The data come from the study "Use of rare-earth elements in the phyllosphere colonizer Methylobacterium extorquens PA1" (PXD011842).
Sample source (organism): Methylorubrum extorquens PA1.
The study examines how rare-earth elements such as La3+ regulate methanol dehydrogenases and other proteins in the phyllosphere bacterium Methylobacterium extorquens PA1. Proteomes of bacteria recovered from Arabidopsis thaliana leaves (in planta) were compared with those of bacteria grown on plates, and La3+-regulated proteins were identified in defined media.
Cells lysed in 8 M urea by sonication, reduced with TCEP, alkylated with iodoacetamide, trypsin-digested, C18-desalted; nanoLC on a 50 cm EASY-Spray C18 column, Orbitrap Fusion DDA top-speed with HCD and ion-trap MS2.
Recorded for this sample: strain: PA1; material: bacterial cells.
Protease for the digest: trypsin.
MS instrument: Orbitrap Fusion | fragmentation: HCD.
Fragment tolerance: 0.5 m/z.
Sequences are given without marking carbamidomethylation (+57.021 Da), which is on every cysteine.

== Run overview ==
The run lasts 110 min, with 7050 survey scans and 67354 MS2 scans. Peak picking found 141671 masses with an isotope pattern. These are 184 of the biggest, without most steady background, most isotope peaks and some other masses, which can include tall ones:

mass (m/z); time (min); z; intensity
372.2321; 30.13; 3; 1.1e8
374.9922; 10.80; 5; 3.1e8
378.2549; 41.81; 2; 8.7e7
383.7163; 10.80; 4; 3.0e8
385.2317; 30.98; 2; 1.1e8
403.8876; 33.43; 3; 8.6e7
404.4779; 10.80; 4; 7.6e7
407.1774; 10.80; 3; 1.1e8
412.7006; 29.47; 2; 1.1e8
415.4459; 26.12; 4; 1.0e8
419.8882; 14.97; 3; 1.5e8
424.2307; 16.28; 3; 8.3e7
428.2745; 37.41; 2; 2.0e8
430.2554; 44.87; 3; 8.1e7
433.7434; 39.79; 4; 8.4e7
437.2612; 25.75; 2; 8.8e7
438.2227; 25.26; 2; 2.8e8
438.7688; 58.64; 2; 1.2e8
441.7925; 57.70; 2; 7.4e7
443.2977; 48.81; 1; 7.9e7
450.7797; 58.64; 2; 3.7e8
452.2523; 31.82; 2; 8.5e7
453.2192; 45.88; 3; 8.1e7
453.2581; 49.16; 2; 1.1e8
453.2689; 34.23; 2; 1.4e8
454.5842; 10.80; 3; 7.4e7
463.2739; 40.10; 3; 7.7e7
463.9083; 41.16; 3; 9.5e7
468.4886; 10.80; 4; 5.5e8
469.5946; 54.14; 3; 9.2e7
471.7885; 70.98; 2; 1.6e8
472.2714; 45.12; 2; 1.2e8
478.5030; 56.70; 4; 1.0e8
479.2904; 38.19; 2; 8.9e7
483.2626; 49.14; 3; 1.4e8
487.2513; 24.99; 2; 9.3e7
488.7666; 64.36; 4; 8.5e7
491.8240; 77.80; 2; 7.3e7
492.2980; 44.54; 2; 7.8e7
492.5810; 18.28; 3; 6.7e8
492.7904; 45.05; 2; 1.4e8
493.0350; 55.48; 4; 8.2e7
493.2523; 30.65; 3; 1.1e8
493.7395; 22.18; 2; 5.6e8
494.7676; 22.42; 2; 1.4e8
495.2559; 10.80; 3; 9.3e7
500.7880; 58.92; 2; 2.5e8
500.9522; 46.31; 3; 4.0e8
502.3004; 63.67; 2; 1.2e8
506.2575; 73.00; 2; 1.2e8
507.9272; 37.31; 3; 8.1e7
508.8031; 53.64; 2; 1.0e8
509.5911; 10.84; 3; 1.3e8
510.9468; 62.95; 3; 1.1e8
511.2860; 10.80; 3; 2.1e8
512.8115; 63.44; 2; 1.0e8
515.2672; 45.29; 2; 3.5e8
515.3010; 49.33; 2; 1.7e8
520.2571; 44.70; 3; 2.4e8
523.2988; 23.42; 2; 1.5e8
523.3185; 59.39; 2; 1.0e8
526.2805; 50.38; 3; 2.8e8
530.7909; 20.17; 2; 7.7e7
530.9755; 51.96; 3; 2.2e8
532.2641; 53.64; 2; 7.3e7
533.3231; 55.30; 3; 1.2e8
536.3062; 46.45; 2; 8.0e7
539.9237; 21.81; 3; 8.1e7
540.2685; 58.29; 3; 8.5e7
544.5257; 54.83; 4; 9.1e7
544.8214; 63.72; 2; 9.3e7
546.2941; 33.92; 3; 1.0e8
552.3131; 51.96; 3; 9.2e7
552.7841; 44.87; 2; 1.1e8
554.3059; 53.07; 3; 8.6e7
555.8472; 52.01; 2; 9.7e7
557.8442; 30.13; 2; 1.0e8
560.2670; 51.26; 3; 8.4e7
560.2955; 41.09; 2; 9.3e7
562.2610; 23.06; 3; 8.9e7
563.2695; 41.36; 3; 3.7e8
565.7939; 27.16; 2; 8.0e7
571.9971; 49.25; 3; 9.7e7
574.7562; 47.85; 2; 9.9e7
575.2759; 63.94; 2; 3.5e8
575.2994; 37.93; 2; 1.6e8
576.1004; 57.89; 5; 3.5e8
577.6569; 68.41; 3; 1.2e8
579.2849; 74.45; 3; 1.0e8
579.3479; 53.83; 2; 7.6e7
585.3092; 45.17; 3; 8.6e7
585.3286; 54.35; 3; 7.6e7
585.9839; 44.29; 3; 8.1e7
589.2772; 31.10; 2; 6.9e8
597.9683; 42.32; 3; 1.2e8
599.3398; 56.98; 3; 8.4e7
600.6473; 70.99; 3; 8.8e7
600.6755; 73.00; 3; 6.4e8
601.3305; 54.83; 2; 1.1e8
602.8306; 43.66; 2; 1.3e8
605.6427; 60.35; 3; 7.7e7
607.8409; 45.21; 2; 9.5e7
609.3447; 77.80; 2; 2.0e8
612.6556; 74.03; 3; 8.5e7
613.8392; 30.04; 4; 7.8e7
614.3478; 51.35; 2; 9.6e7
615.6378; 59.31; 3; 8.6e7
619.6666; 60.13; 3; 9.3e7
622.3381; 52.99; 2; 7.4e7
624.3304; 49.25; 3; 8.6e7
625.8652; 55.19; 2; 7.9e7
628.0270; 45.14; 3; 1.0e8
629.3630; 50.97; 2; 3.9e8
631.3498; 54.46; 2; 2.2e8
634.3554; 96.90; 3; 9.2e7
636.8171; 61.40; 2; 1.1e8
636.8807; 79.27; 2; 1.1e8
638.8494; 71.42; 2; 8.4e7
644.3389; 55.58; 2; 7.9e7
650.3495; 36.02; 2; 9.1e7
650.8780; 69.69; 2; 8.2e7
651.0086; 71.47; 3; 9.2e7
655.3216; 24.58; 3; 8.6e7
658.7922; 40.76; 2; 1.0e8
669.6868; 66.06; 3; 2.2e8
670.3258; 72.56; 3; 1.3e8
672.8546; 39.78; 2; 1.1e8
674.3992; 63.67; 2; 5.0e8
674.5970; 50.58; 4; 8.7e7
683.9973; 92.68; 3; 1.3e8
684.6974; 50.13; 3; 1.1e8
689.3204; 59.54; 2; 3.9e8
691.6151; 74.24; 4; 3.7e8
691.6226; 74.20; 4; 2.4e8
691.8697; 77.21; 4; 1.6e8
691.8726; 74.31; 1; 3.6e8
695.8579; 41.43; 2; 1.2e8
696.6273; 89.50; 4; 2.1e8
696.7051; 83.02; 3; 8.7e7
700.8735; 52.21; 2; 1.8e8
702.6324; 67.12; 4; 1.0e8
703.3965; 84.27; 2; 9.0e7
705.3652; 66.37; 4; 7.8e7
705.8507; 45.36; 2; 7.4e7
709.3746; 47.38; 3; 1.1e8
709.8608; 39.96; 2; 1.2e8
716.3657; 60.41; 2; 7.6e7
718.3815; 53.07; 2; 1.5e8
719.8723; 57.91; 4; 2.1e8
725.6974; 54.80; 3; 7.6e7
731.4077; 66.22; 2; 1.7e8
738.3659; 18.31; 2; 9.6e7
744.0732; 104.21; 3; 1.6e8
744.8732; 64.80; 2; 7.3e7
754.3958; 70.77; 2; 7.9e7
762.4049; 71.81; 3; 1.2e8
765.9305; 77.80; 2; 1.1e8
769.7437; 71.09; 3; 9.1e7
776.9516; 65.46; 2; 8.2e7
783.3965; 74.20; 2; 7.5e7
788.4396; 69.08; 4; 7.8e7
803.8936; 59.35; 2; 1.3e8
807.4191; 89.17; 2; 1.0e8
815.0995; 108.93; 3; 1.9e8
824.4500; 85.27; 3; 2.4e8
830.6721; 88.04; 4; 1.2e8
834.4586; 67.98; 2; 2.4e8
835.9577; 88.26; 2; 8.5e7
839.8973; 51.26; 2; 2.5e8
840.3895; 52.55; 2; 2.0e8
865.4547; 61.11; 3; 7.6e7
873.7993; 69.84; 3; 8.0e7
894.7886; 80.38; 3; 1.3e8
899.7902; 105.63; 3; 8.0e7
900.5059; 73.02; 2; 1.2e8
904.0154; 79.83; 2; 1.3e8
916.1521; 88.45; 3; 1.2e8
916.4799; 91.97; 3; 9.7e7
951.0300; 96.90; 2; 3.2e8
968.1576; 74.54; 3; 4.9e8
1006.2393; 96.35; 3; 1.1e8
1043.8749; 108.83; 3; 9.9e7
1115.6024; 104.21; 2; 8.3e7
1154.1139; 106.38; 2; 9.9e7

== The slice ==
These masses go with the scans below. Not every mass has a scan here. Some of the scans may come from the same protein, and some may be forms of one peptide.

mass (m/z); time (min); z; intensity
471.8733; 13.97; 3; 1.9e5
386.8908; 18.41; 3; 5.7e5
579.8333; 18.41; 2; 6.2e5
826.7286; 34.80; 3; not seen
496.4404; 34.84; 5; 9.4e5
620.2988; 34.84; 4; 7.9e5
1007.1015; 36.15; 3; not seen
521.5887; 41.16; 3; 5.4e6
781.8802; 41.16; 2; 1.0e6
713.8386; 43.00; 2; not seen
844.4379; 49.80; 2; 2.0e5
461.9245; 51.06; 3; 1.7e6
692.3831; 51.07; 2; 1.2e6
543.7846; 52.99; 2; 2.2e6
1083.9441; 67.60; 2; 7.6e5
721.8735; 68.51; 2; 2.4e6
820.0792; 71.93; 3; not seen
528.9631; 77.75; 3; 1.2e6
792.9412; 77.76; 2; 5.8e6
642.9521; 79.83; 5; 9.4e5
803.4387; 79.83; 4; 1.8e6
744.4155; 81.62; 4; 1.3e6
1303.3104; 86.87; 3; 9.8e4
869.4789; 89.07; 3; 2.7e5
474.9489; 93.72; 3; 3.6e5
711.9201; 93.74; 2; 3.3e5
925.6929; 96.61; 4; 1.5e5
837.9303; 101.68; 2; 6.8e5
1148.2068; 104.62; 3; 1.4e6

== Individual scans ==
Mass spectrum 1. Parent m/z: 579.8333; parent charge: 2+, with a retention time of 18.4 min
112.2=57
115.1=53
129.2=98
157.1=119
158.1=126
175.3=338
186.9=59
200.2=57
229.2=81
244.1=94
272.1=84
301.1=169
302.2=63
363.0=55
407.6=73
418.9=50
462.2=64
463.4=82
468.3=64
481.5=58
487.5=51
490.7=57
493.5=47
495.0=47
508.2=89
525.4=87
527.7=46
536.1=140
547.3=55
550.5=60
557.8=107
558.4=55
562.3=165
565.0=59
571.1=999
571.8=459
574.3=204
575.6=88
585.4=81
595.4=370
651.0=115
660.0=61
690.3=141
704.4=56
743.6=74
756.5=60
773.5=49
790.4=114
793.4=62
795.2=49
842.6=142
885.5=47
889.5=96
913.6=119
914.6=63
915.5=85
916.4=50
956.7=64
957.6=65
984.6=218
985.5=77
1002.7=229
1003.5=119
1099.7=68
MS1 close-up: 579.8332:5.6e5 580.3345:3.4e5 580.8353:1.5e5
Peak annotations:
- y1+ +R, 175.3
- y6+, 574.3
- y8+ +SE, 790.4
- y9+ +V, 889.5
- y10+ +L, 1002.7
- b5+, 585.4
- b7+ +TG, 743.6
- b8+ +V, 842.6
- b9+ +A, 913.6
- b10+ +A, 984.6
- y1-H2O+, 157.1
- y1-NH3+, 158.1
- y2-NH3+, 229.2
- a1+, 129.2
- a10+, 956.7
- precursor-H2O++, 571.1
- precursor-NH3++, 571.8
- b9+ isotope, 914.6
- y10+ isotope, 1003.5
Suggested sequence: RLVSETGVAAR
P(correct): 99%
From: Ribosome maturation factor RimP (rimP, A9W685, Methylorubrum extorquens)

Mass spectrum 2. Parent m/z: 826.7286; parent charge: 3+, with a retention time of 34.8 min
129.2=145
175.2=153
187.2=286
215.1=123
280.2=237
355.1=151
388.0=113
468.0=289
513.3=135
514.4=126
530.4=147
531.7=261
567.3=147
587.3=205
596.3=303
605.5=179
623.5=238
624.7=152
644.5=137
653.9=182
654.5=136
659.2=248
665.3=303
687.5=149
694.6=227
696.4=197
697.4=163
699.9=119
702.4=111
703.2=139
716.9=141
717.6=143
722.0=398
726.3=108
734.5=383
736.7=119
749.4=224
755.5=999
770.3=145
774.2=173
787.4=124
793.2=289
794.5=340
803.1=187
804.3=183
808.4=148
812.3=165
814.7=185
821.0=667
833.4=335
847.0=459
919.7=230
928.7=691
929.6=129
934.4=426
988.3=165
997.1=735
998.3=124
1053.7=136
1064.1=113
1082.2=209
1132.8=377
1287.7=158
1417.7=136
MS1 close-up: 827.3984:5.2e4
Peak annotations:
- y1+ +R, 175.2
- y4+ +QTY, 567.3
- y5+ +E, 696.4
- y6+ +H, 833.4
- y7+ +T, 934.4
- y7++, 468.0
- y9++ +EK, 596.3
- y10++ +D, 653.9
- y14++, 847.0
- y15++ +Y, 928.7
- y16++ +H, 997.1
- y16+++, 665.3
- y17++ +L, 1053.7
- y18++ +G, 1082.2
- y18+++, 722.0
- y19++ +T, 1132.8
- y20+++ +L, 793.2
- b2+ +TL, 215.1
- b6+, 623.5
- b12+, 1287.7
- b12++, 644.5
- y13-H2O++, 794.5
- b13-H2O++, 699.9
- b15-H2O++, 814.7
- a2+ or b4++, 187.2
- precursor-H2O+++, 821.0
Suggested sequence: TLTGLHYSPAMDEKTHEQTYR
P(correct): 99%
From: Aa3-type cytochrome c oxidase subunit IV (BK022_05950, A0A1S1P851, Methylorubrum extorquens)

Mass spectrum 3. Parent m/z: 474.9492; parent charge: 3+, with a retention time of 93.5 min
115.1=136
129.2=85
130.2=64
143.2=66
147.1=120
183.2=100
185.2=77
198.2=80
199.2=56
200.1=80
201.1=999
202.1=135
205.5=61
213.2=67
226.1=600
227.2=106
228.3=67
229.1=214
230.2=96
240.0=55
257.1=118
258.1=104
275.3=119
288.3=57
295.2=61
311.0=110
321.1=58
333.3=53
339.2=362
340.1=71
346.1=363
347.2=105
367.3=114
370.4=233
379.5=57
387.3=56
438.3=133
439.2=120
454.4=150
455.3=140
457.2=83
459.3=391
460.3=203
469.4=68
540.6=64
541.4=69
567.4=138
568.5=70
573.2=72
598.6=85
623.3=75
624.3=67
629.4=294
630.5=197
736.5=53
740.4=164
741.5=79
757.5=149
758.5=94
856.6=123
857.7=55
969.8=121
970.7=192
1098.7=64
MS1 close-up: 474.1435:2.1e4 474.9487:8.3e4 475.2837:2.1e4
Peak annotations:
- y1+ +K, 147.1
- y2+ +Q, 275.3
- y3+ +A, 346.1
- y4+ +I, 459.3
- y6+ +GI, 629.4
- y7+ +Q, 757.5
- y7++, 379.5
- y8+ +V, 856.6
- y9+ +I, 969.8
- b2+ +DL, 229.1
- b2++, 115.1
- b4+ +PQ, 454.4
- b5+ +I, 567.4
- y1-H2O+, 129.2
- a2+, 201.1
- y7+ isotope, 758.5
- y8+ isotope, 857.7
Suggested sequence: DLPQIVQGIIAQK
P(correct): 99%
From: Adenosyl-hopene transferase HpnH (hpnH, A0A1S1P3Y7, Methylorubrum extorquens)

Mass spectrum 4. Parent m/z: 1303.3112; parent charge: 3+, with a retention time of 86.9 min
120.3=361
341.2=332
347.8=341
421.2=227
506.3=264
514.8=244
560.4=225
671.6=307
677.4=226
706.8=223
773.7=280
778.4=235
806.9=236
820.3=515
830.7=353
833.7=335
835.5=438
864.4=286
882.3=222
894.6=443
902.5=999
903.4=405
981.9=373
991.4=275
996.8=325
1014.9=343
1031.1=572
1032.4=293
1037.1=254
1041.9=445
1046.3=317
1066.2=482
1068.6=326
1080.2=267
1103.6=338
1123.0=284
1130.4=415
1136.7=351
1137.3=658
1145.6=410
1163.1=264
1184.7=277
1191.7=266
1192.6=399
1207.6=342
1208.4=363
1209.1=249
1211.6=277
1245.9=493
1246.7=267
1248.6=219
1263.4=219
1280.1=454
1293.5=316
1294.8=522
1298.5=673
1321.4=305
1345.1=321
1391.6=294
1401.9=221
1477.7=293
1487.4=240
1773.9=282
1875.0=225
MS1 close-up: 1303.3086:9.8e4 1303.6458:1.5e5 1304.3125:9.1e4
Peak annotations:
- y8+, 902.5
- y9+ +E, 1031.1
- y13+, 1401.9
- y20++, 1037.1
- y25++, 1294.8
- b3+ +FEA, 347.8
- b5+ +AS, 506.3
- b15+, 1487.4
- b21++, 1068.6
- y8+ isotope, 903.4
Suggested sequence: FEAASPLGNGQCSAPHPLTVTALADGVTLEPAATLNCR via the M+1 peak
P(correct): 85%
Competing matches: anything else (15%)
From: Extensin-like C-terminal domain-containing protein (TK0001_6042, A0A2N9AZ50, Methylorubrum extorquens)

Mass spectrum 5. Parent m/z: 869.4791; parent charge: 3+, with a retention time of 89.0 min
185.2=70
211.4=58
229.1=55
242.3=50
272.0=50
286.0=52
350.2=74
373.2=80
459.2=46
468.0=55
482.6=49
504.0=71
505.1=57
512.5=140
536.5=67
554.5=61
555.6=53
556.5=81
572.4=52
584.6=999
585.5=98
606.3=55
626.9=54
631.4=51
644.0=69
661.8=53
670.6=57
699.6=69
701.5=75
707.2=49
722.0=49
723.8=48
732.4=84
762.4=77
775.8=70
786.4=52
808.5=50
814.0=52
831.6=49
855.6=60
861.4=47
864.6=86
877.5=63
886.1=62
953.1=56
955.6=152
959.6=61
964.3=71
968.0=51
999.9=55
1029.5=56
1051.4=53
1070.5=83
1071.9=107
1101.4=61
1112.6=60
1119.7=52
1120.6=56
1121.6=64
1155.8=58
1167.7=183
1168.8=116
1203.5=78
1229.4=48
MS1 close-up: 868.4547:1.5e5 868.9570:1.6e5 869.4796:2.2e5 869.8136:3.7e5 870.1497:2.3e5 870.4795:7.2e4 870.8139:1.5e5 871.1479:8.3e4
Peak annotations:
- y8+, 732.4
- y9+ +V, 831.6
- y12+ +PAA, 1070.5
- y13+ +P, 1167.7
- y13++, 584.6
- b2+ +AL, 185.2
- b8+, 855.6
- b11+ +VSA, 1112.6
- y11-H2O+, 955.6
- b10-H2O++, 512.5
- y13+ isotope, 1168.8
Suggested sequence: ALLKDWGAVSAVDLPPAAVAGEALSGK
P(correct): 90%
From: Uncharacterized protein (TK0001_2288, A0A2N9ANZ7, Methylorubrum extorquens)

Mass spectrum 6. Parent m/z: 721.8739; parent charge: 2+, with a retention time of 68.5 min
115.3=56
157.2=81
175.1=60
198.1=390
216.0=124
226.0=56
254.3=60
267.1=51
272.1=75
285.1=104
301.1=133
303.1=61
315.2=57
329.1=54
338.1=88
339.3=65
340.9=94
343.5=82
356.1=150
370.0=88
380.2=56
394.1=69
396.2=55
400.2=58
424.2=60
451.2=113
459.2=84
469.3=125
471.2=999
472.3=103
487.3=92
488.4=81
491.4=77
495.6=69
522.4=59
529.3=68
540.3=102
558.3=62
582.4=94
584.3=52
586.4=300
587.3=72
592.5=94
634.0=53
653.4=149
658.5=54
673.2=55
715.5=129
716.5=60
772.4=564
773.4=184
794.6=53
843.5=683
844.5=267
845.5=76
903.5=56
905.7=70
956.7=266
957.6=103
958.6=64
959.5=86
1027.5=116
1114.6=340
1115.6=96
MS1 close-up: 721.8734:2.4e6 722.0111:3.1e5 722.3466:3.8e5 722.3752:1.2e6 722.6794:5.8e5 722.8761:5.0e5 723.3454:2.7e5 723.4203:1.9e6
Peak annotations:
- y1+ +R, 175.1
- y3+ +GA, 303.1
- y5+ +PA, 471.2
- y6+ +D, 586.4
- y7+ +W, 772.4
- y8+ +A, 843.5
- y9+ +L, 956.7
- y10+ +A, 1027.5
- y11+ +S, 1114.6
- b3+ +GSA, 216.0
- b4+ +I, 329.1
- b6+ +SA, 487.3
- y1-H2O+, 157.2
- y3-H2O+, 285.1
- y4-H2O+, 356.1
- b3-H2O+, 198.1
- b6-H2O+, 469.3
- b7-H2O+, 582.4
- b8-H2O+, 653.4
- a6+, 459.2
- y5+ isotope, 472.3
- y6+ isotope, 587.3
- y7+ isotope, 773.4
- y8+ isotope, 844.5
- y9+ isotope, 957.6
- y11+ isotope, 1115.6
Suggested sequence: GSAISALAWDPAGAR
P(correct): 99%
From: WD40 repeat domain-containing protein (KEC54_13135, A0AAX3WLX4, Methylorubrum extorquens)

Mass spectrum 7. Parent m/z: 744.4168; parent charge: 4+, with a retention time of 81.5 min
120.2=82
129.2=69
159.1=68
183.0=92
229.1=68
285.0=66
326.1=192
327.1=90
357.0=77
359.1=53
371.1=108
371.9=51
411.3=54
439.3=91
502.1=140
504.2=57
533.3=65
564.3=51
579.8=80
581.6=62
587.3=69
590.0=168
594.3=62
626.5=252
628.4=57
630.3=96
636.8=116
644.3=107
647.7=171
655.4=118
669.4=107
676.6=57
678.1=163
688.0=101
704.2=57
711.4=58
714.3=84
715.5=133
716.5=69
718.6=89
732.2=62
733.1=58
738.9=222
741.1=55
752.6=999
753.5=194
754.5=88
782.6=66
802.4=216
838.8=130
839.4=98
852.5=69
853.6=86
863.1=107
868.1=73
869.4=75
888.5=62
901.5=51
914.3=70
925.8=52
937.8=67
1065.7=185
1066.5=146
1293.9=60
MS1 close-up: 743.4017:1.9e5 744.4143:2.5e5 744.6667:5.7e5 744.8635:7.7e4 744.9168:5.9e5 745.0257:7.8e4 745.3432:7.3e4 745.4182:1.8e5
Peak annotations:
- y3+ +PSR, 359.1
- y6+ +PGL, 626.5
- y8+ +VK, 853.6
- y10+ +PD, 1065.7
- y10++, 533.3
- y11++ +L, 590.0
- y12+ +D, 1293.9
- y12++, 647.7
- y13++ +I, 704.2
- y14++ +P, 752.6
- y14+++, 502.1
- y15++ +V, 802.4
- y16++ +T, 852.5
- b5+, 587.3
- b6+ +G, 644.3
- b13++, 636.8
- a7+, 715.5
- imm(F), 120.2
- y10+ isotope, 1066.5
Suggested sequence: FRGIIGVPSADGTTVPIDLPDVKPGLPSR
P(correct): 99%
From: Ribosome maturation factor RimP (rimP, A9W685, Methylorubrum extorquens)

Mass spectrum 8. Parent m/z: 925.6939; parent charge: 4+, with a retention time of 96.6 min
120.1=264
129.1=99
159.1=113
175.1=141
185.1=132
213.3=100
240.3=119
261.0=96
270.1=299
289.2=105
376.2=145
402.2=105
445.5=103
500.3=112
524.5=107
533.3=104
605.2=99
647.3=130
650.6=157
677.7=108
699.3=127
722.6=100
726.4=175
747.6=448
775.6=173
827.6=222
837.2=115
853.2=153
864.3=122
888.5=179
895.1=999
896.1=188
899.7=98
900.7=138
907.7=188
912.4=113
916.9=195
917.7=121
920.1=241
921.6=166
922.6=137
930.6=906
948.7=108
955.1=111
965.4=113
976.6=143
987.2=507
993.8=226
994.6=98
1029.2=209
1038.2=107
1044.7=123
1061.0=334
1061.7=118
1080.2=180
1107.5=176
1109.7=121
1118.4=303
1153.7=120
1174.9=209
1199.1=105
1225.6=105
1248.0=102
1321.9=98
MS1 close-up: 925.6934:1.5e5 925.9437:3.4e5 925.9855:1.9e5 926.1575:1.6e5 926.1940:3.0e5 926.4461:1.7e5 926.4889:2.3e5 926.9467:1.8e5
Peak annotations:
- y1+ +R, 175.1
- y7+, 827.6
- y10+ +HCT, 1225.6
- y15++, 895.1
- y16++ +A, 930.6
- y17++ +L, 987.2
- y18++ +F, 1061.0
- y19++ +D, 1118.4
- y20++ +L, 1174.9
- y21++ +F, 1248.0
- b14++ or y22-H2O+++, 864.3
- imm(F), 120.1
- imm(W), 159.1
Suggested sequence: EKWTFQQSGLFLDFLAGNQTYHCTPWGNPTR
P(correct): 90%
From: Adenosyl-hopene transferase HpnH (hpnH, A0A1S1P3Y7, Methylorubrum extorquens)

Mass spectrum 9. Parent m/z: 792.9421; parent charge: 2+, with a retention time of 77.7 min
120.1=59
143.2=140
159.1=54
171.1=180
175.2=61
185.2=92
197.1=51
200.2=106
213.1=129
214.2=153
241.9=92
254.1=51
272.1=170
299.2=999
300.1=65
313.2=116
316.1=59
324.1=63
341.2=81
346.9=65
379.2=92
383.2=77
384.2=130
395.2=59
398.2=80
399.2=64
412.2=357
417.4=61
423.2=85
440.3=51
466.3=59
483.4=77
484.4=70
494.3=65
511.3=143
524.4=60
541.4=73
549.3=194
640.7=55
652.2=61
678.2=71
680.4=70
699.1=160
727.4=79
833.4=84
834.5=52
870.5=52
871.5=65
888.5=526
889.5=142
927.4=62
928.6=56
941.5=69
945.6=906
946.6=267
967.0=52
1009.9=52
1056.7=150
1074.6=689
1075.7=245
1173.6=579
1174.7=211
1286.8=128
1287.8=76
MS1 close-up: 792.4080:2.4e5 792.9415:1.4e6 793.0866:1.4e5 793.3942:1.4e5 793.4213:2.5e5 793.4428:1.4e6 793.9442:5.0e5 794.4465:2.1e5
Peak annotations:
- y1+ +R, 175.2
- y3+ +GF, 379.2
- y5+ +GL, 549.3
- y6+ +E, 678.2
- y8+ +PI, 888.5
- y9+ +G, 945.6
- y10+ +E, 1074.6
- y11+ +V, 1173.6
- y12+ +I, 1286.8
- b2+ +VA, 171.1
- b3+ +Q, 299.2
- b4+ +I, 412.2
- b5+ +V, 511.3
- y8-H2O+, 870.5
- y8-NH3+, 871.5
- y13-H2O++, 699.1
- b4-NH3+, 395.2
- b5-NH3+, 494.3
- b7-NH3+, 680.4
- a2+, 143.2
- a4+, 384.2
- a5+, 483.4
- imm(F), 120.1
- y9+ isotope, 946.6
- y10+ isotope, 1075.7
- y11+ isotope, 1174.7
- y12+ isotope, 1287.8
Suggested sequence: VAQIVEGPIEGLGFR
P(correct): 99%
From: Ribosome maturation factor RimP (rimP, A9W685, Methylorubrum extorquens)

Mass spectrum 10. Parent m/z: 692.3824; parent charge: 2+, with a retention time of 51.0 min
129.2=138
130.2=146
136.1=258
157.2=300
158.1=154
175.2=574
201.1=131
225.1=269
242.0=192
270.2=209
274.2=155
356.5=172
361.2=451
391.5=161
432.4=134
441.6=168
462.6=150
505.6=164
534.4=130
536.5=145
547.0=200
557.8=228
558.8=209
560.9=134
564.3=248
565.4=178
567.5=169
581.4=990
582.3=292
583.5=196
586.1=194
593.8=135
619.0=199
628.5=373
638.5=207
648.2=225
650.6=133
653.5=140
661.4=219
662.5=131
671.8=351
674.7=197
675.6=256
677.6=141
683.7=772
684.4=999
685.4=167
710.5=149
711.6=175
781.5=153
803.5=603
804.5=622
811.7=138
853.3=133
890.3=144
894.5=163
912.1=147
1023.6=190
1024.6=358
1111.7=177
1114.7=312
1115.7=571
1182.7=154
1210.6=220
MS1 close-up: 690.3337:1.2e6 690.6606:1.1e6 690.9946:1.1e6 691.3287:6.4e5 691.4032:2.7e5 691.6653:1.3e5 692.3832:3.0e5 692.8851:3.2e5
Peak annotations:
- y1+ +R, 175.2
- y2+ +V, 274.2
- y3+ +S, 361.2
- y7+, 803.5
- y10+ +PVD, 1114.7
- b2+ +RL, 270.2
- b5+ +PVD, 581.4
- b6+ +E, 710.5
- b7+ +A, 781.5
- b8+ +L, 894.5
- b9+ +E, 1023.6
- y1-H2O+, 157.2
- b5-NH3+, 564.3
- a1+, 129.2
- precursor-H2O++, 683.7
- b5+ isotope, 582.3
Suggested sequence: RLPVDEALESVR
P(correct): 99%
From: Adenosyl-hopene transferase HpnH (hpnH, A0A1S1P3Y7, Methylorubrum extorquens)

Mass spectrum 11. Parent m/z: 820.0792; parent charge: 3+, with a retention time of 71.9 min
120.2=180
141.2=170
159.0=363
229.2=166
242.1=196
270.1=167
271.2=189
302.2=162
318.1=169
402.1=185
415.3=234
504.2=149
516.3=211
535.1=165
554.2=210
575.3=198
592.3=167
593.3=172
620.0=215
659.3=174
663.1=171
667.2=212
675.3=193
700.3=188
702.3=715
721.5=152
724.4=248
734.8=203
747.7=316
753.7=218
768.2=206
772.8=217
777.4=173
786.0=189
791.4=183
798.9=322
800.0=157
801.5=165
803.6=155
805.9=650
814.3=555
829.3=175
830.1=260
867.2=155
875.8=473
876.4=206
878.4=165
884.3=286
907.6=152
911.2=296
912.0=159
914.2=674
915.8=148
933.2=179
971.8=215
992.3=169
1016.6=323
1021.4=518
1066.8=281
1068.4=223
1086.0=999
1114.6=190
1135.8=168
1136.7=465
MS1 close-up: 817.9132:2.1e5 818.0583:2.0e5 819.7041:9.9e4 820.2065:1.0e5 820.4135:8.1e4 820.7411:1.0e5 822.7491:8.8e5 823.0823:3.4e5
Peak annotations:
- y3+ +NLR, 402.1
- y5+ +GG, 516.3
- y7+ +DA, 702.3
- y8+ +V, 801.5
- y9+ +L, 914.2
- y14++, 700.3
- y17++ +PRP, 875.8
- y18++ +A, 911.2
- y20++ +GY, 1021.4
- b14++, 772.8
- b15++ +L, 829.3
- b16++ +V, 878.4
- b18++ +DA, 971.8
- b2-H2O+ or y2-H2O+, 270.1
- y21++ or b21++, 1086.0
- imm(W), 159.0
Suggested sequence: WTEGYAPRPGLADELVDAGGNLR via the M+1 peak
P(correct): 99%
From: Uncharacterized protein (TK0001_2288, A0A2N9ANZ7, Methylorubrum extorquens)

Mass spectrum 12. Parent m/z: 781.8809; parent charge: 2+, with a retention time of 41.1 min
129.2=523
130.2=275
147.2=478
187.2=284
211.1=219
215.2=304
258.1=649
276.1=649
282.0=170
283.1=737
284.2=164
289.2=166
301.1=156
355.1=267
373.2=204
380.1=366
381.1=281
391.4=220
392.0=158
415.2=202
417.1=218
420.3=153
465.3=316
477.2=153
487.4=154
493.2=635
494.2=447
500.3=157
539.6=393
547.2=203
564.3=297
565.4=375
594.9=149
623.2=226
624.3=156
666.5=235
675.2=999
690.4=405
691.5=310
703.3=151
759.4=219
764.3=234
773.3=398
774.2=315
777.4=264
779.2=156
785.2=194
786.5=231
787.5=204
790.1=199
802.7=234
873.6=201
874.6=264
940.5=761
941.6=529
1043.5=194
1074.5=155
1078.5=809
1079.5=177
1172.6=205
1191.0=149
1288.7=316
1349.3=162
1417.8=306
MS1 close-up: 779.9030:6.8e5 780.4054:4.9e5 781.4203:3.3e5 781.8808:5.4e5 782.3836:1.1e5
Against scan 2, the neutral mass is about 915.42 Da lighter. Recurring here: scan 2's b2+. Moved by the same mass, divided by the ion's charge: that scan's y16++ to 539.6 (y9++ here), y19++ to 675.2 (y12++ here).
Peak annotations:
- y1+ +K, 147.2
- y2+ +E, 276.1
- y3+ +D, 391.4
- y6+ +PAM, 690.4
- y7+ +S, 777.4
- y8+ +Y, 940.5
- y9++ +H, 539.6
- y12++ +TGL, 675.2
- b2+ +TL, 215.2
- b4+ +TG, 373.2
- b7+ +LHY, 786.5
- b8+ +S, 873.6
- b11+ +PAM, 1172.6
- y1-H2O+, 129.2
- y7-H2O+, 759.4
- a2+, 187.2
- precursor-H2O++, 773.3
- y8+ isotope, 941.6
Suggested sequence: TLTGLHYSPAMDEK
P(correct): 99%
From: Aa3-type cytochrome c oxidase subunit IV (BK022_05950, A0A1S1P851, Methylorubrum extorquens)

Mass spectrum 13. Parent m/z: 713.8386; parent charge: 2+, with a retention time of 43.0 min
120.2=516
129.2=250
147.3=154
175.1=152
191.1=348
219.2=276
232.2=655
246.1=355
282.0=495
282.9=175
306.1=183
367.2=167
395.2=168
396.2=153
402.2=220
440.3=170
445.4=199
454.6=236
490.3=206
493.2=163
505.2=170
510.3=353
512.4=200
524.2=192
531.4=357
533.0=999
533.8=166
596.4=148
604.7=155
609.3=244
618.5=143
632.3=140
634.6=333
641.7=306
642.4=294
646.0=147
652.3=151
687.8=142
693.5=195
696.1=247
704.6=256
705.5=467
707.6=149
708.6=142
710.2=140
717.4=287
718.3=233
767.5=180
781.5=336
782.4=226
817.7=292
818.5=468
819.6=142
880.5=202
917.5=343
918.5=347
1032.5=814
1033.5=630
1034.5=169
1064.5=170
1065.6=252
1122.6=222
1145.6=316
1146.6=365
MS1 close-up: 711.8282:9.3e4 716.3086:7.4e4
Peak annotations:
- y1+ +R, 175.1
- y2+ +G, 232.2
- y5+ +SPD, 531.4
- y6+ +W, 717.4
- y7+ +T, 818.5
- y8+ +V, 917.5
- y9+ +D, 1032.5
- y10+ +L, 1145.6
- b4+, 395.2
- b5+ +D, 510.3
- b6+ +V, 609.3
- a4+, 367.2
- y7+ isotope, 819.6
- y9+ isotope, 1033.5
Suggested sequence: GSHLDVTWSPDGR
P(correct): 99%
From: WD40 repeat domain-containing protein (KEC54_13135, A0AAX3WLX4, Methylorubrum extorquens)

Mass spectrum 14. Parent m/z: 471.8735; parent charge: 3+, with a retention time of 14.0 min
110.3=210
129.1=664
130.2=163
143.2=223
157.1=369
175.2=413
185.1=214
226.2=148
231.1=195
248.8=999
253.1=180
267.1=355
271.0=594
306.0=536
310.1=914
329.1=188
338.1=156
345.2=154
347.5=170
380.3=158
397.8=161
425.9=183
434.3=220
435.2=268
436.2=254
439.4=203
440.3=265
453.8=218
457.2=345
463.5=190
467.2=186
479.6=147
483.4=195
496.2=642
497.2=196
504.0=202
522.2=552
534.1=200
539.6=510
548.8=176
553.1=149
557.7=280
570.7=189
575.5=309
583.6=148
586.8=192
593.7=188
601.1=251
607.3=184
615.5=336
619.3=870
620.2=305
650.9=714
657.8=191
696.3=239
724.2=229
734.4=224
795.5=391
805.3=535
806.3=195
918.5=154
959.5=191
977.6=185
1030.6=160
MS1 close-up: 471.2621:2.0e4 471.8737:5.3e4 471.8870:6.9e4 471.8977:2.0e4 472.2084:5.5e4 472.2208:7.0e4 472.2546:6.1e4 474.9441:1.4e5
Peak annotations:
- y1+ +R, 175.2
- y2+ +M, 306.0
- y3+ +E, 435.2
- y4+ +S, 522.2
- y5+ +P, 619.3
- y5++, 310.1
- y6+ +D, 734.4
- y9+ +EGG, 977.6
- y10++ +H, 557.7
- y12++ +AE, 657.8
- b8+, 795.5
- y1-H2O+, 157.1
- a2+, 143.2
Suggested sequence: VAEHEGGDPSEMR
P(correct): 99%
From: Uncharacterized protein (TK0001_2288, A0A2N9ANZ7, Methylorubrum extorquens)

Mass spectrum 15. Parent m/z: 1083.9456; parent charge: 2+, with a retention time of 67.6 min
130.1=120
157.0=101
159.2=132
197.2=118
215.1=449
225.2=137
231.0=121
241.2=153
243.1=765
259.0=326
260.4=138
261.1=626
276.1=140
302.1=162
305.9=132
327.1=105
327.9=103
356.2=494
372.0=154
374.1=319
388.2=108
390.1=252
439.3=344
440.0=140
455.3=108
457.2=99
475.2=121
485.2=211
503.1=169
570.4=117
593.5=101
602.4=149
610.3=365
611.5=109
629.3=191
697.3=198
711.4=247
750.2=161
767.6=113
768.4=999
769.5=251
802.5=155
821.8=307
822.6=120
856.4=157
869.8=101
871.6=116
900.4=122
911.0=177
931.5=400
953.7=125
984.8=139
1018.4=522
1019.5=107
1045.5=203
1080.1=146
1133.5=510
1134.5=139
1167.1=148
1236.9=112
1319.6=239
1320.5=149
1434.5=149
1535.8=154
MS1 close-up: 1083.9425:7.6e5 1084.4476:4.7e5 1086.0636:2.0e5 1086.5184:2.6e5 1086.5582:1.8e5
Peak annotations:
- y2+ +EK, 276.1
- y3+ +Y, 439.3
- y5+ +GN, 610.3
- y6+ +T, 711.4
- y7+ +G, 768.4
- y8+ +Y, 931.5
- y9+ +S, 1018.4
- y10+ +D, 1133.5
- y11+ +W, 1319.6
- y12+ +D, 1434.5
- y13+ +T, 1535.8
- b2+ +EL, 243.1
- b3+ +M, 374.1
- b4+ +E, 503.1
- y1-NH3+, 130.1
- b2-H2O+, 225.2
- b3-H2O+, 356.2
- b4-H2O+, 485.2
- a2+, 215.1
- a4+, 475.2
- imm(W), 159.2
- y7+ isotope, 769.5
- y9+ isotope, 1019.5
- y10+ isotope, 1134.5
- y11+ isotope, 1320.5
Suggested sequence: ELMEETDWDSYGTGNYEK
P(correct): 99%
From: Adenosyl-hopene transferase HpnH (hpnH, A0A1S1P3Y7, Methylorubrum extorquens)

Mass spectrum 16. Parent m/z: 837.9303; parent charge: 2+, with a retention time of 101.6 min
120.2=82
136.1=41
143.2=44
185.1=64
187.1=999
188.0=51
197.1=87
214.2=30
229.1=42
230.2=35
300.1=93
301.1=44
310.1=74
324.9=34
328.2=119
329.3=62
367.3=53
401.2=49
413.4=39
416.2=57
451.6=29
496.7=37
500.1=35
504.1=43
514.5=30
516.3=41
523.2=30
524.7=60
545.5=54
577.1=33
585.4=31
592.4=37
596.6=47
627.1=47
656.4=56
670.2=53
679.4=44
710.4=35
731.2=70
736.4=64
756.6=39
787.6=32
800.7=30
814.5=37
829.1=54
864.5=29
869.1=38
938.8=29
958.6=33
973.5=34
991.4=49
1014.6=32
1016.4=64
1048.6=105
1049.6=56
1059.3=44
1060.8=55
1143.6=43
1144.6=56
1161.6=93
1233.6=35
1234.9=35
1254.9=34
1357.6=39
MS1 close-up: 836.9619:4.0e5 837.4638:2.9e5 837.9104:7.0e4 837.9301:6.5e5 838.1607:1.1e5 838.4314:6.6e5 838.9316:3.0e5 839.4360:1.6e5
Peak annotations:
- y2+ +PA, 187.1
- y3+ +L, 300.1
- y4+ +T, 401.2
- b2+ +LA, 185.1
- b10+, 991.4
- b11+ +G, 1048.6
- b12+ +L, 1161.6
- b10-H2O+, 973.5
- b12-H2O+, 1143.6
- b12-NH3+, 1144.6
- b14-H2O+, 1357.6
- a6+, 592.4
- imm(F), 120.2
- b11+ isotope, 1049.6
Suggested sequence: LAFGCADGQAGLLTLPA
P(correct): 90%
From: WD40 repeat domain-containing protein (KEC54_13135, A0AAX3WLX4, Methylorubrum extorquens)

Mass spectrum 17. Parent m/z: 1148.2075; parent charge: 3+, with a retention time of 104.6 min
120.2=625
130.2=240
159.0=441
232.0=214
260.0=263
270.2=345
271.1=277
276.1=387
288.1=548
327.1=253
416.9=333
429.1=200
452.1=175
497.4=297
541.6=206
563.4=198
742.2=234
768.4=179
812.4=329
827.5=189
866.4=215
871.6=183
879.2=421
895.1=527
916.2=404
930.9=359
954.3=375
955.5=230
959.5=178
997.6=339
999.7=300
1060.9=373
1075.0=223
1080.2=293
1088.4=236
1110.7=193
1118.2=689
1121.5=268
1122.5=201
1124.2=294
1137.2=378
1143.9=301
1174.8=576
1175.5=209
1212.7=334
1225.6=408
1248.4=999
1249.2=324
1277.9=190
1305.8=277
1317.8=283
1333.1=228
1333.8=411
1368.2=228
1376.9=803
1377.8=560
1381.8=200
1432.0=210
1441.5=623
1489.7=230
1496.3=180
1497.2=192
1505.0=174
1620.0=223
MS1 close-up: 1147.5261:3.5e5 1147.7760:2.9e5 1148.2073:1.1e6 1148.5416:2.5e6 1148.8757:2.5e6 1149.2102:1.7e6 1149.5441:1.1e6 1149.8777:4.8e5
Compared with scan 8, the neutral mass is about 257.15 Da lighter. Recurring here: that scan's y7+, y10+, y15++, y18++, y19++, y20++ and y21++.
Peak annotations:
- y2+ +TR, 276.1
- y7+, 827.5
- y9+ +CT, 1088.4
- y10+ +H, 1225.6
- y12+ +TY, 1489.7
- y14++ +NQ, 866.4
- y15++ +G, 895.1
- y18++ +FLA, 1060.9
- y19++ +D, 1118.2
- y20++ +L, 1174.8
- y21++ +F, 1248.4
- y23++ +GL, 1333.1
- y24++ +S, 1376.9
- y26++ +QQ, 1505.0
- b2+ +WT, 288.1
- b4+ +FQ, 563.4
- b2-H2O+, 270.2
- a2+, 260.0
- imm(F), 120.2
- imm(W), 159.0
Suggested sequence: WTFQQSGLFLDFLAGNQTYHCTPWGNPTR
P(correct): 99%
From: Adenosyl-hopene transferase HpnH (hpnH, A0A1S1P3Y7, Methylorubrum extorquens)

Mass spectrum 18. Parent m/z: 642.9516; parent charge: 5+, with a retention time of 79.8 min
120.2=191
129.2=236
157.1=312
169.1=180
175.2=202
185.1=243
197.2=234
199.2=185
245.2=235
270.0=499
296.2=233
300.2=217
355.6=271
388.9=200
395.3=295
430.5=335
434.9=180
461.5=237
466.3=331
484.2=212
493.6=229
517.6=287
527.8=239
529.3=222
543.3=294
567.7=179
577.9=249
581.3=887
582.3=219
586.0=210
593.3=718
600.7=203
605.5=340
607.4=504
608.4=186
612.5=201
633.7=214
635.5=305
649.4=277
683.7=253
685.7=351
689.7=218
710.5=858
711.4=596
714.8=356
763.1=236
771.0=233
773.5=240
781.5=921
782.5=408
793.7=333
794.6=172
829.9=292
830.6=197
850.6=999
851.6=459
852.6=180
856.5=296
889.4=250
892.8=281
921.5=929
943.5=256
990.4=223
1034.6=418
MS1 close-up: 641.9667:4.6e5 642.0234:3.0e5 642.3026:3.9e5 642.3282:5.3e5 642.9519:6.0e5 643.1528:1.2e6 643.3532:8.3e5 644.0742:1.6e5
Relative to scan 10, this peptide measures about 1826.97 Da heavier. Recurring here: that scan's b2+, b5+, b6+ and b7+.
Peak annotations:
- y3++ +LHK, 199.2
- y5+ +PL, 607.4
- y7+ +GE, 793.7
- y8+ +G, 850.6
- y9+ +A, 921.5
- y9++, 461.5
- y10+ +I, 1034.6
- b2+ +RL, 270.0
- b4+ +PV, 466.3
- b5+ +D, 581.3
- b6+ +E, 710.5
- b6++, 355.6
- b7+ +A, 781.5
- b11++, 605.5
- b12++ +R, 683.7
- b15++ +ECG, 856.5
- b18++ +APV, 990.4
- a1+ or y1-H2O+, 129.2
- b5+ isotope, 582.3
- y5+ isotope, 608.4
- b7+ isotope, 782.5
- y7+ isotope, 794.6
- y8+ isotope, 851.6
Suggested sequence: RLPVDEALESVRECGAPVVVIAGGEPLLHK
P(correct): 99%
From: Adenosyl-hopene transferase HpnH (hpnH, A0A1S1P3Y7, Methylorubrum extorquens)

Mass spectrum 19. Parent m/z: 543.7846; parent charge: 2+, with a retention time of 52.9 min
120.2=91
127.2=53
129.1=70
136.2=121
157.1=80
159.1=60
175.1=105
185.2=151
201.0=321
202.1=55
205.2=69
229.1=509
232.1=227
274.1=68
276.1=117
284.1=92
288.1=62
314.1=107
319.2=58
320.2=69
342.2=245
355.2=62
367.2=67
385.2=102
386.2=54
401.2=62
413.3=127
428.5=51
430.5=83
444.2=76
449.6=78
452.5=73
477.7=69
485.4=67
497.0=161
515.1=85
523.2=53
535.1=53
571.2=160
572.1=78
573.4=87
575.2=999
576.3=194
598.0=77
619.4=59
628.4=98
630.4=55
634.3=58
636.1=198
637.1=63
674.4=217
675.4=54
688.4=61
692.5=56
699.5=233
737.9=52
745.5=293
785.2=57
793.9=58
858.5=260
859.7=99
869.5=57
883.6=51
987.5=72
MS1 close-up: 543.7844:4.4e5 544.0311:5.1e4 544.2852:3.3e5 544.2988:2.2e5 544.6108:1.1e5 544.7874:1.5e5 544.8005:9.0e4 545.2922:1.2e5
Peak annotations:
- y1+ +R, 175.1
- y2+ +G, 232.1
- y5+ +PMD, 575.2
- y5++, 288.1
- y6+ +V, 674.4
- y7+ +A, 745.5
- y8+ +L, 858.5
- y9+ +E, 987.5
- b2+ +VE, 229.1
- b3+ +L, 342.2
- b4+ +A, 413.3
- y1-H2O+, 157.1
- a2+, 201.0
- a3+, 314.1
- a4+, 385.2
- y5+ isotope, 576.3
- y6+ isotope, 675.4
- y8+ isotope, 859.7
Suggested sequence: VELAVPMDGR
P(correct): 99%
From: Ribosome maturation factor RimP (rimP, A9W685, Methylorubrum extorquens)

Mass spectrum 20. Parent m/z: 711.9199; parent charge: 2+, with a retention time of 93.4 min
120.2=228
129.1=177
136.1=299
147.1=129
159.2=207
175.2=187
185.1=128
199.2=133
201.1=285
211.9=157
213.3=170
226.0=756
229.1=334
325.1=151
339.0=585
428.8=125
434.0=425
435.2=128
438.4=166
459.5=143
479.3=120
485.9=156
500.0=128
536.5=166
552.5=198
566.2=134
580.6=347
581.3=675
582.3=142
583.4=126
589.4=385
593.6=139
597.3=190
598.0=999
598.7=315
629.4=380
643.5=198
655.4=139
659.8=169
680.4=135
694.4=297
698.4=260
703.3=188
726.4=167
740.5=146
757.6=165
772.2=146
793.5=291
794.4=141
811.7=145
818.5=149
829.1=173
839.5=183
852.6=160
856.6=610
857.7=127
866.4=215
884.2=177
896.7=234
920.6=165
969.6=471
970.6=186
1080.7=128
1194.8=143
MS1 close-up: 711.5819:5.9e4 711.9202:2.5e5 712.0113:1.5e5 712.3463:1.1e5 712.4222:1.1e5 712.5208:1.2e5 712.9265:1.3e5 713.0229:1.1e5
Same neutral mass as scan 3, in a different charge state and at about the same time. Recurring here: that scan's b2+, y1+, y4+, y6+, y7+, y8+ and y9+.
Peak annotations:
- y1+ +K, 147.1
- y4+ +IAQ, 459.5
- y6+ +GI, 629.4
- y7+ +Q, 757.6
- y8+ +V, 856.6
- y8++, 428.8
- y9+ +I, 969.6
- y11+ +PQ, 1194.8
- y11++, 598.0
- b2+ +DL, 229.1
- y1-H2O+, 129.1
- y8-NH3+, 839.5
- y10-NH3+, 1080.7
- a2+, 201.1
- y8+ isotope, 857.7
- y9+ isotope, 970.6
Suggested sequence: DLPQIVQGIIAQK
P(correct): 99%
From: Adenosyl-hopene transferase HpnH (hpnH, A0A1S1P3Y7, Methylorubrum extorquens)

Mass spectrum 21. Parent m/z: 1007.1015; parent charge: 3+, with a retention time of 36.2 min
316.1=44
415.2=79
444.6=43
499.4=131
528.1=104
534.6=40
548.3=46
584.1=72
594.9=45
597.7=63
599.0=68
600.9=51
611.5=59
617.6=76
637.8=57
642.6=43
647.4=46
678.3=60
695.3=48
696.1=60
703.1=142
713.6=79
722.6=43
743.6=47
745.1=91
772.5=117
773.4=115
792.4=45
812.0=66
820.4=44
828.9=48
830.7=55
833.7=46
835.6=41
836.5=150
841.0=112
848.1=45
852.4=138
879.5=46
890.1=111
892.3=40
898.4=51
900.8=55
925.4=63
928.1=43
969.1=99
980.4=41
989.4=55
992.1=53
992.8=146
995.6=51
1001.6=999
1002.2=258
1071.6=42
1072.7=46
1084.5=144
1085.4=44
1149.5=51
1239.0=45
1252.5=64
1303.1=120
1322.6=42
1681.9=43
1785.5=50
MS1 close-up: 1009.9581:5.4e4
Peak annotations:
- y4+, 499.4
- y7+ +HEA, 836.5
- y12++, 647.4
- y15++ +EEE, 841.0
- y16++ +D, 898.4
- y20++, 1084.5
- y24++, 1303.1
- b4+, 415.2
- b8+, 852.4
- b18++, 928.1
- b19++ +E, 992.8
- b11-H2O+, 1149.5
- b13-NH3+, 1322.6
- a3+, 316.1
Suggested sequence: (+43.01)-RGSAPPQDGEEGDEEEGAEAEHEAPQVR
P(correct): 35%
Competing matches: anything else (65%)
From: Ribosome maturation factor RimP (rimP, A9W685, Methylorubrum extorquens), if the peptide is right

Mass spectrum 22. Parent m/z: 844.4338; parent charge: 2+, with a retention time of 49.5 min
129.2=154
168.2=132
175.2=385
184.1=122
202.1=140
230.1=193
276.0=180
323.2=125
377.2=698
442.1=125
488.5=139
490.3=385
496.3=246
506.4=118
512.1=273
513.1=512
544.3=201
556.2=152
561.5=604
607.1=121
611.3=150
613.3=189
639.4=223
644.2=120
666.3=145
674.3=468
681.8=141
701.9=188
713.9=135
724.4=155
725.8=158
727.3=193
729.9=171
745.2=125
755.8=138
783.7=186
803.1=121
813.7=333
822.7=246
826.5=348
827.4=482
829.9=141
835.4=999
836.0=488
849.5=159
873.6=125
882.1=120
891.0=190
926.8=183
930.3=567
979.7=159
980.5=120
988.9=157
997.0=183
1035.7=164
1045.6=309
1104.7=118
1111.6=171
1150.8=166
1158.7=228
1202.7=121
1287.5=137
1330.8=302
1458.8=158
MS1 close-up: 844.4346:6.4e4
Peak annotations:
- y1+ +R, 175.2
- y2+ +T, 276.0
- y3+ +T, 377.2
- y4+ +I, 490.3
- y5+ +A, 561.5
- y6+ +I, 674.3
- y8+ +QQ, 930.3
- y9+ +D, 1045.6
- y10+ +L, 1158.7
- y12+ +GD, 1330.8
- y13+ +Q, 1458.8
- y13++, 729.9
- b2+ +QT, 230.1
- y5-NH3+, 544.3
- b5-H2O+, 512.1
- b5-NH3+, 513.1
- a2+, 202.1
- precursor-H2O++, 835.4
Suggested sequence: QTQGDLDQQIAITTR
P(correct): 99%
From: Efflux RND transporter periplasmic adaptor subunit (KEC54_15855, A0AAX3WBK0, Methylorubrum extorquens)

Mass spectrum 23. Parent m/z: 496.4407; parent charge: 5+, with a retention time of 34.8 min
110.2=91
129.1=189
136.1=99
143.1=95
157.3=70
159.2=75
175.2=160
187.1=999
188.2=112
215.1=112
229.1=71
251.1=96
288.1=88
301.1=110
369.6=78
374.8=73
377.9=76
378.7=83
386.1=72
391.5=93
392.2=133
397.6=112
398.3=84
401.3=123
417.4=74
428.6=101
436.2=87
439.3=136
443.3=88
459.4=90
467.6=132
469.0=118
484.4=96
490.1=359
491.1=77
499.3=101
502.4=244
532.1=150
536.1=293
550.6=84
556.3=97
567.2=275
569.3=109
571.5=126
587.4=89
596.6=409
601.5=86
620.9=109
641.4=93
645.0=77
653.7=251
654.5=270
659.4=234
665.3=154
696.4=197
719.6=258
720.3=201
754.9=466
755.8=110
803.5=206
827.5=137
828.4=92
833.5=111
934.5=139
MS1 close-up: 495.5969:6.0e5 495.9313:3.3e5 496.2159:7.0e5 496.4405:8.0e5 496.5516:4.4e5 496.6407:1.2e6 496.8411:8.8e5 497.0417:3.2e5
Same neutral mass as scan 2, at another charge and at about the same time. Recurring here: scan 2's b2+, y1+, y4+, y5+, y6+, y7+, y9++ and y10++.
Peak annotations:
- y1+ +R, 175.2
- y3+ +TY, 439.3
- y4+ +Q, 567.2
- y5+ +E, 696.4
- y6+ +H, 833.5
- y6++, 417.4
- y7+ +T, 934.5
- y9++ +EK, 596.6
- y10++ +D, 653.7
- y11++ +M, 719.6
- y12++ +A, 754.9
- y13++ +P, 803.5
- b2+ +TL, 215.1
- y1-H2O+, 157.3
- a2+, 187.1
- a3+, 288.1
- imm(H), 110.2
- imm(Y), 136.1
Suggested sequence: TLTGLHYSPAMDEKTHEQTYR
P(correct): 99%
From: Aa3-type cytochrome c oxidase subunit IV (BK022_05950, A0A1S1P851, Methylorubrum extorquens)

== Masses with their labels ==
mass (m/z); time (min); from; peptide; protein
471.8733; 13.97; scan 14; VAEHEGGDPSEMR; Uncharacterized protein (A0A2N9ANZ7)
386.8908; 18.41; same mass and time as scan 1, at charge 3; RLVSETGVAAR; rimP
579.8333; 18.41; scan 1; RLVSETGVAAR; rimP
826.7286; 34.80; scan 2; TLTGLHYSPAMDEKTHEQTYR; Aa3-type cytochrome c oxidase subunit IV (A0A1S1P851)
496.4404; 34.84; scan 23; TLTGLHYSPAMDEKTHEQTYR; Aa3-type cytochrome c oxidase subunit IV (A0A1S1P851)
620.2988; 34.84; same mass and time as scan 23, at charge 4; TLTGLHYSPAMDEKTHEQTYR; Aa3-type cytochrome c oxidase subunit IV (A0A1S1P851)
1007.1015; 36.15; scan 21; (+43.01)-RGSAPPQDGEEGDEEEGAEAEHEAPQVR (only a guess); rimP, if the peptide is right
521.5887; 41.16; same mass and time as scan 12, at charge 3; TLTGLHYSPAMDEK; Aa3-type cytochrome c oxidase subunit IV (A0A1S1P851)
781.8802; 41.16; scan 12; TLTGLHYSPAMDEK; Aa3-type cytochrome c oxidase subunit IV (A0A1S1P851)
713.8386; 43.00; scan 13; GSHLDVTWSPDGR; WD40 repeat domain-containing protein (A0AAX3WLX4)
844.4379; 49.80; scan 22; QTQGDLDQQIAITTR; Efflux RND transporter periplasmic adaptor subunit (A0AAX3WBK0)
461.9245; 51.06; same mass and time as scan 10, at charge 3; RLPVDEALESVR; hpnH
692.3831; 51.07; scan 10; RLPVDEALESVR; hpnH
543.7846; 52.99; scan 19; VELAVPMDGR; rimP
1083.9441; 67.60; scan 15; ELMEETDWDSYGTGNYEK; hpnH
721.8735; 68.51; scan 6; GSAISALAWDPAGAR; WD40 repeat domain-containing protein (A0AAX3WLX4)
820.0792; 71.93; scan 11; WTEGYAPRPGLADELVDAGGNLR via the M+1 peak; Uncharacterized protein (A0A2N9ANZ7)
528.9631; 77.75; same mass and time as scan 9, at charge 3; VAQIVEGPIEGLGFR; rimP
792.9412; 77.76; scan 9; VAQIVEGPIEGLGFR; rimP
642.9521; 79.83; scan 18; RLPVDEALESVRECGAPVVVIAGGEPLLHK; hpnH
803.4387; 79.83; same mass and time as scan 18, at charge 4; RLPVDEALESVRECGAPVVVIAGGEPLLHK; hpnH
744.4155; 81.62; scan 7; FRGIIGVPSADGTTVPIDLPDVKPGLPSR; rimP
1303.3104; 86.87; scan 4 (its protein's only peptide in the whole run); FEAASPLGNGQCSAPHPLTVTALADGVTLEPAATLNCR via the M+1 peak; Extensin-like C-terminal domain-containing protein (A0A2N9AZ50) (rests on one peptide)
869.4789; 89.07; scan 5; ALLKDWGAVSAVDLPPAAVAGEALSGK; Uncharacterized protein (A0A2N9ANZ7)
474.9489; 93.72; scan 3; DLPQIVQGIIAQK; hpnH
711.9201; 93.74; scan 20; DLPQIVQGIIAQK; hpnH
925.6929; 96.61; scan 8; EKWTFQQSGLFLDFLAGNQTYHCTPWGNPTR; hpnH
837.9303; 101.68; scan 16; LAFGCADGQAGLLTLPA; WD40 repeat domain-containing protein (A0AAX3WLX4)
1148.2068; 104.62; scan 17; WTFQQSGLFLDFLAGNQTYHCTPWGNPTR; hpnH

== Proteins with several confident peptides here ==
- Scans 1, 7, 9 and 19: 4 peptides of Ribosome maturation factor RimP (rimP, A9W685, Methylorubrum extorquens). These scans cover residues 8-33, 113-122 and 125-153 of its 251 residues. Scan 21 may belong here too.
- Scans 2, 12 and 23: 2 peptides of Aa3-type cytochrome c oxidase subunit IV (BK022_05950, A0A1S1P851, Methylorubrum extorquens). These scans cover residues 6-26 of its 97 residues.
- Scans 3, 8, 10, 15, 17, 18 and 20: 6 peptides of Adenosyl-hopene transferase HpnH (hpnH, A0A1S1P3Y7, Methylorubrum extorquens). These scans cover residues 58-100, 235-265 and 287-304 of its 387 residues.
- Scans 5, 11 and 14: 3 peptides of Uncharacterized protein (TK0001_2288, A0A2N9ANZ7, Methylorubrum extorquens). These scans cover residues 30-52, 481-493 and 583-609 of its 846 residues.
- Scans 6, 13 and 16: 3 peptides of WD40 repeat domain-containing protein (KEC54_13135, A0AAX3WLX4, Methylorubrum extorquens). These scans cover residues 174-186 and 304-335 of its 335 residues.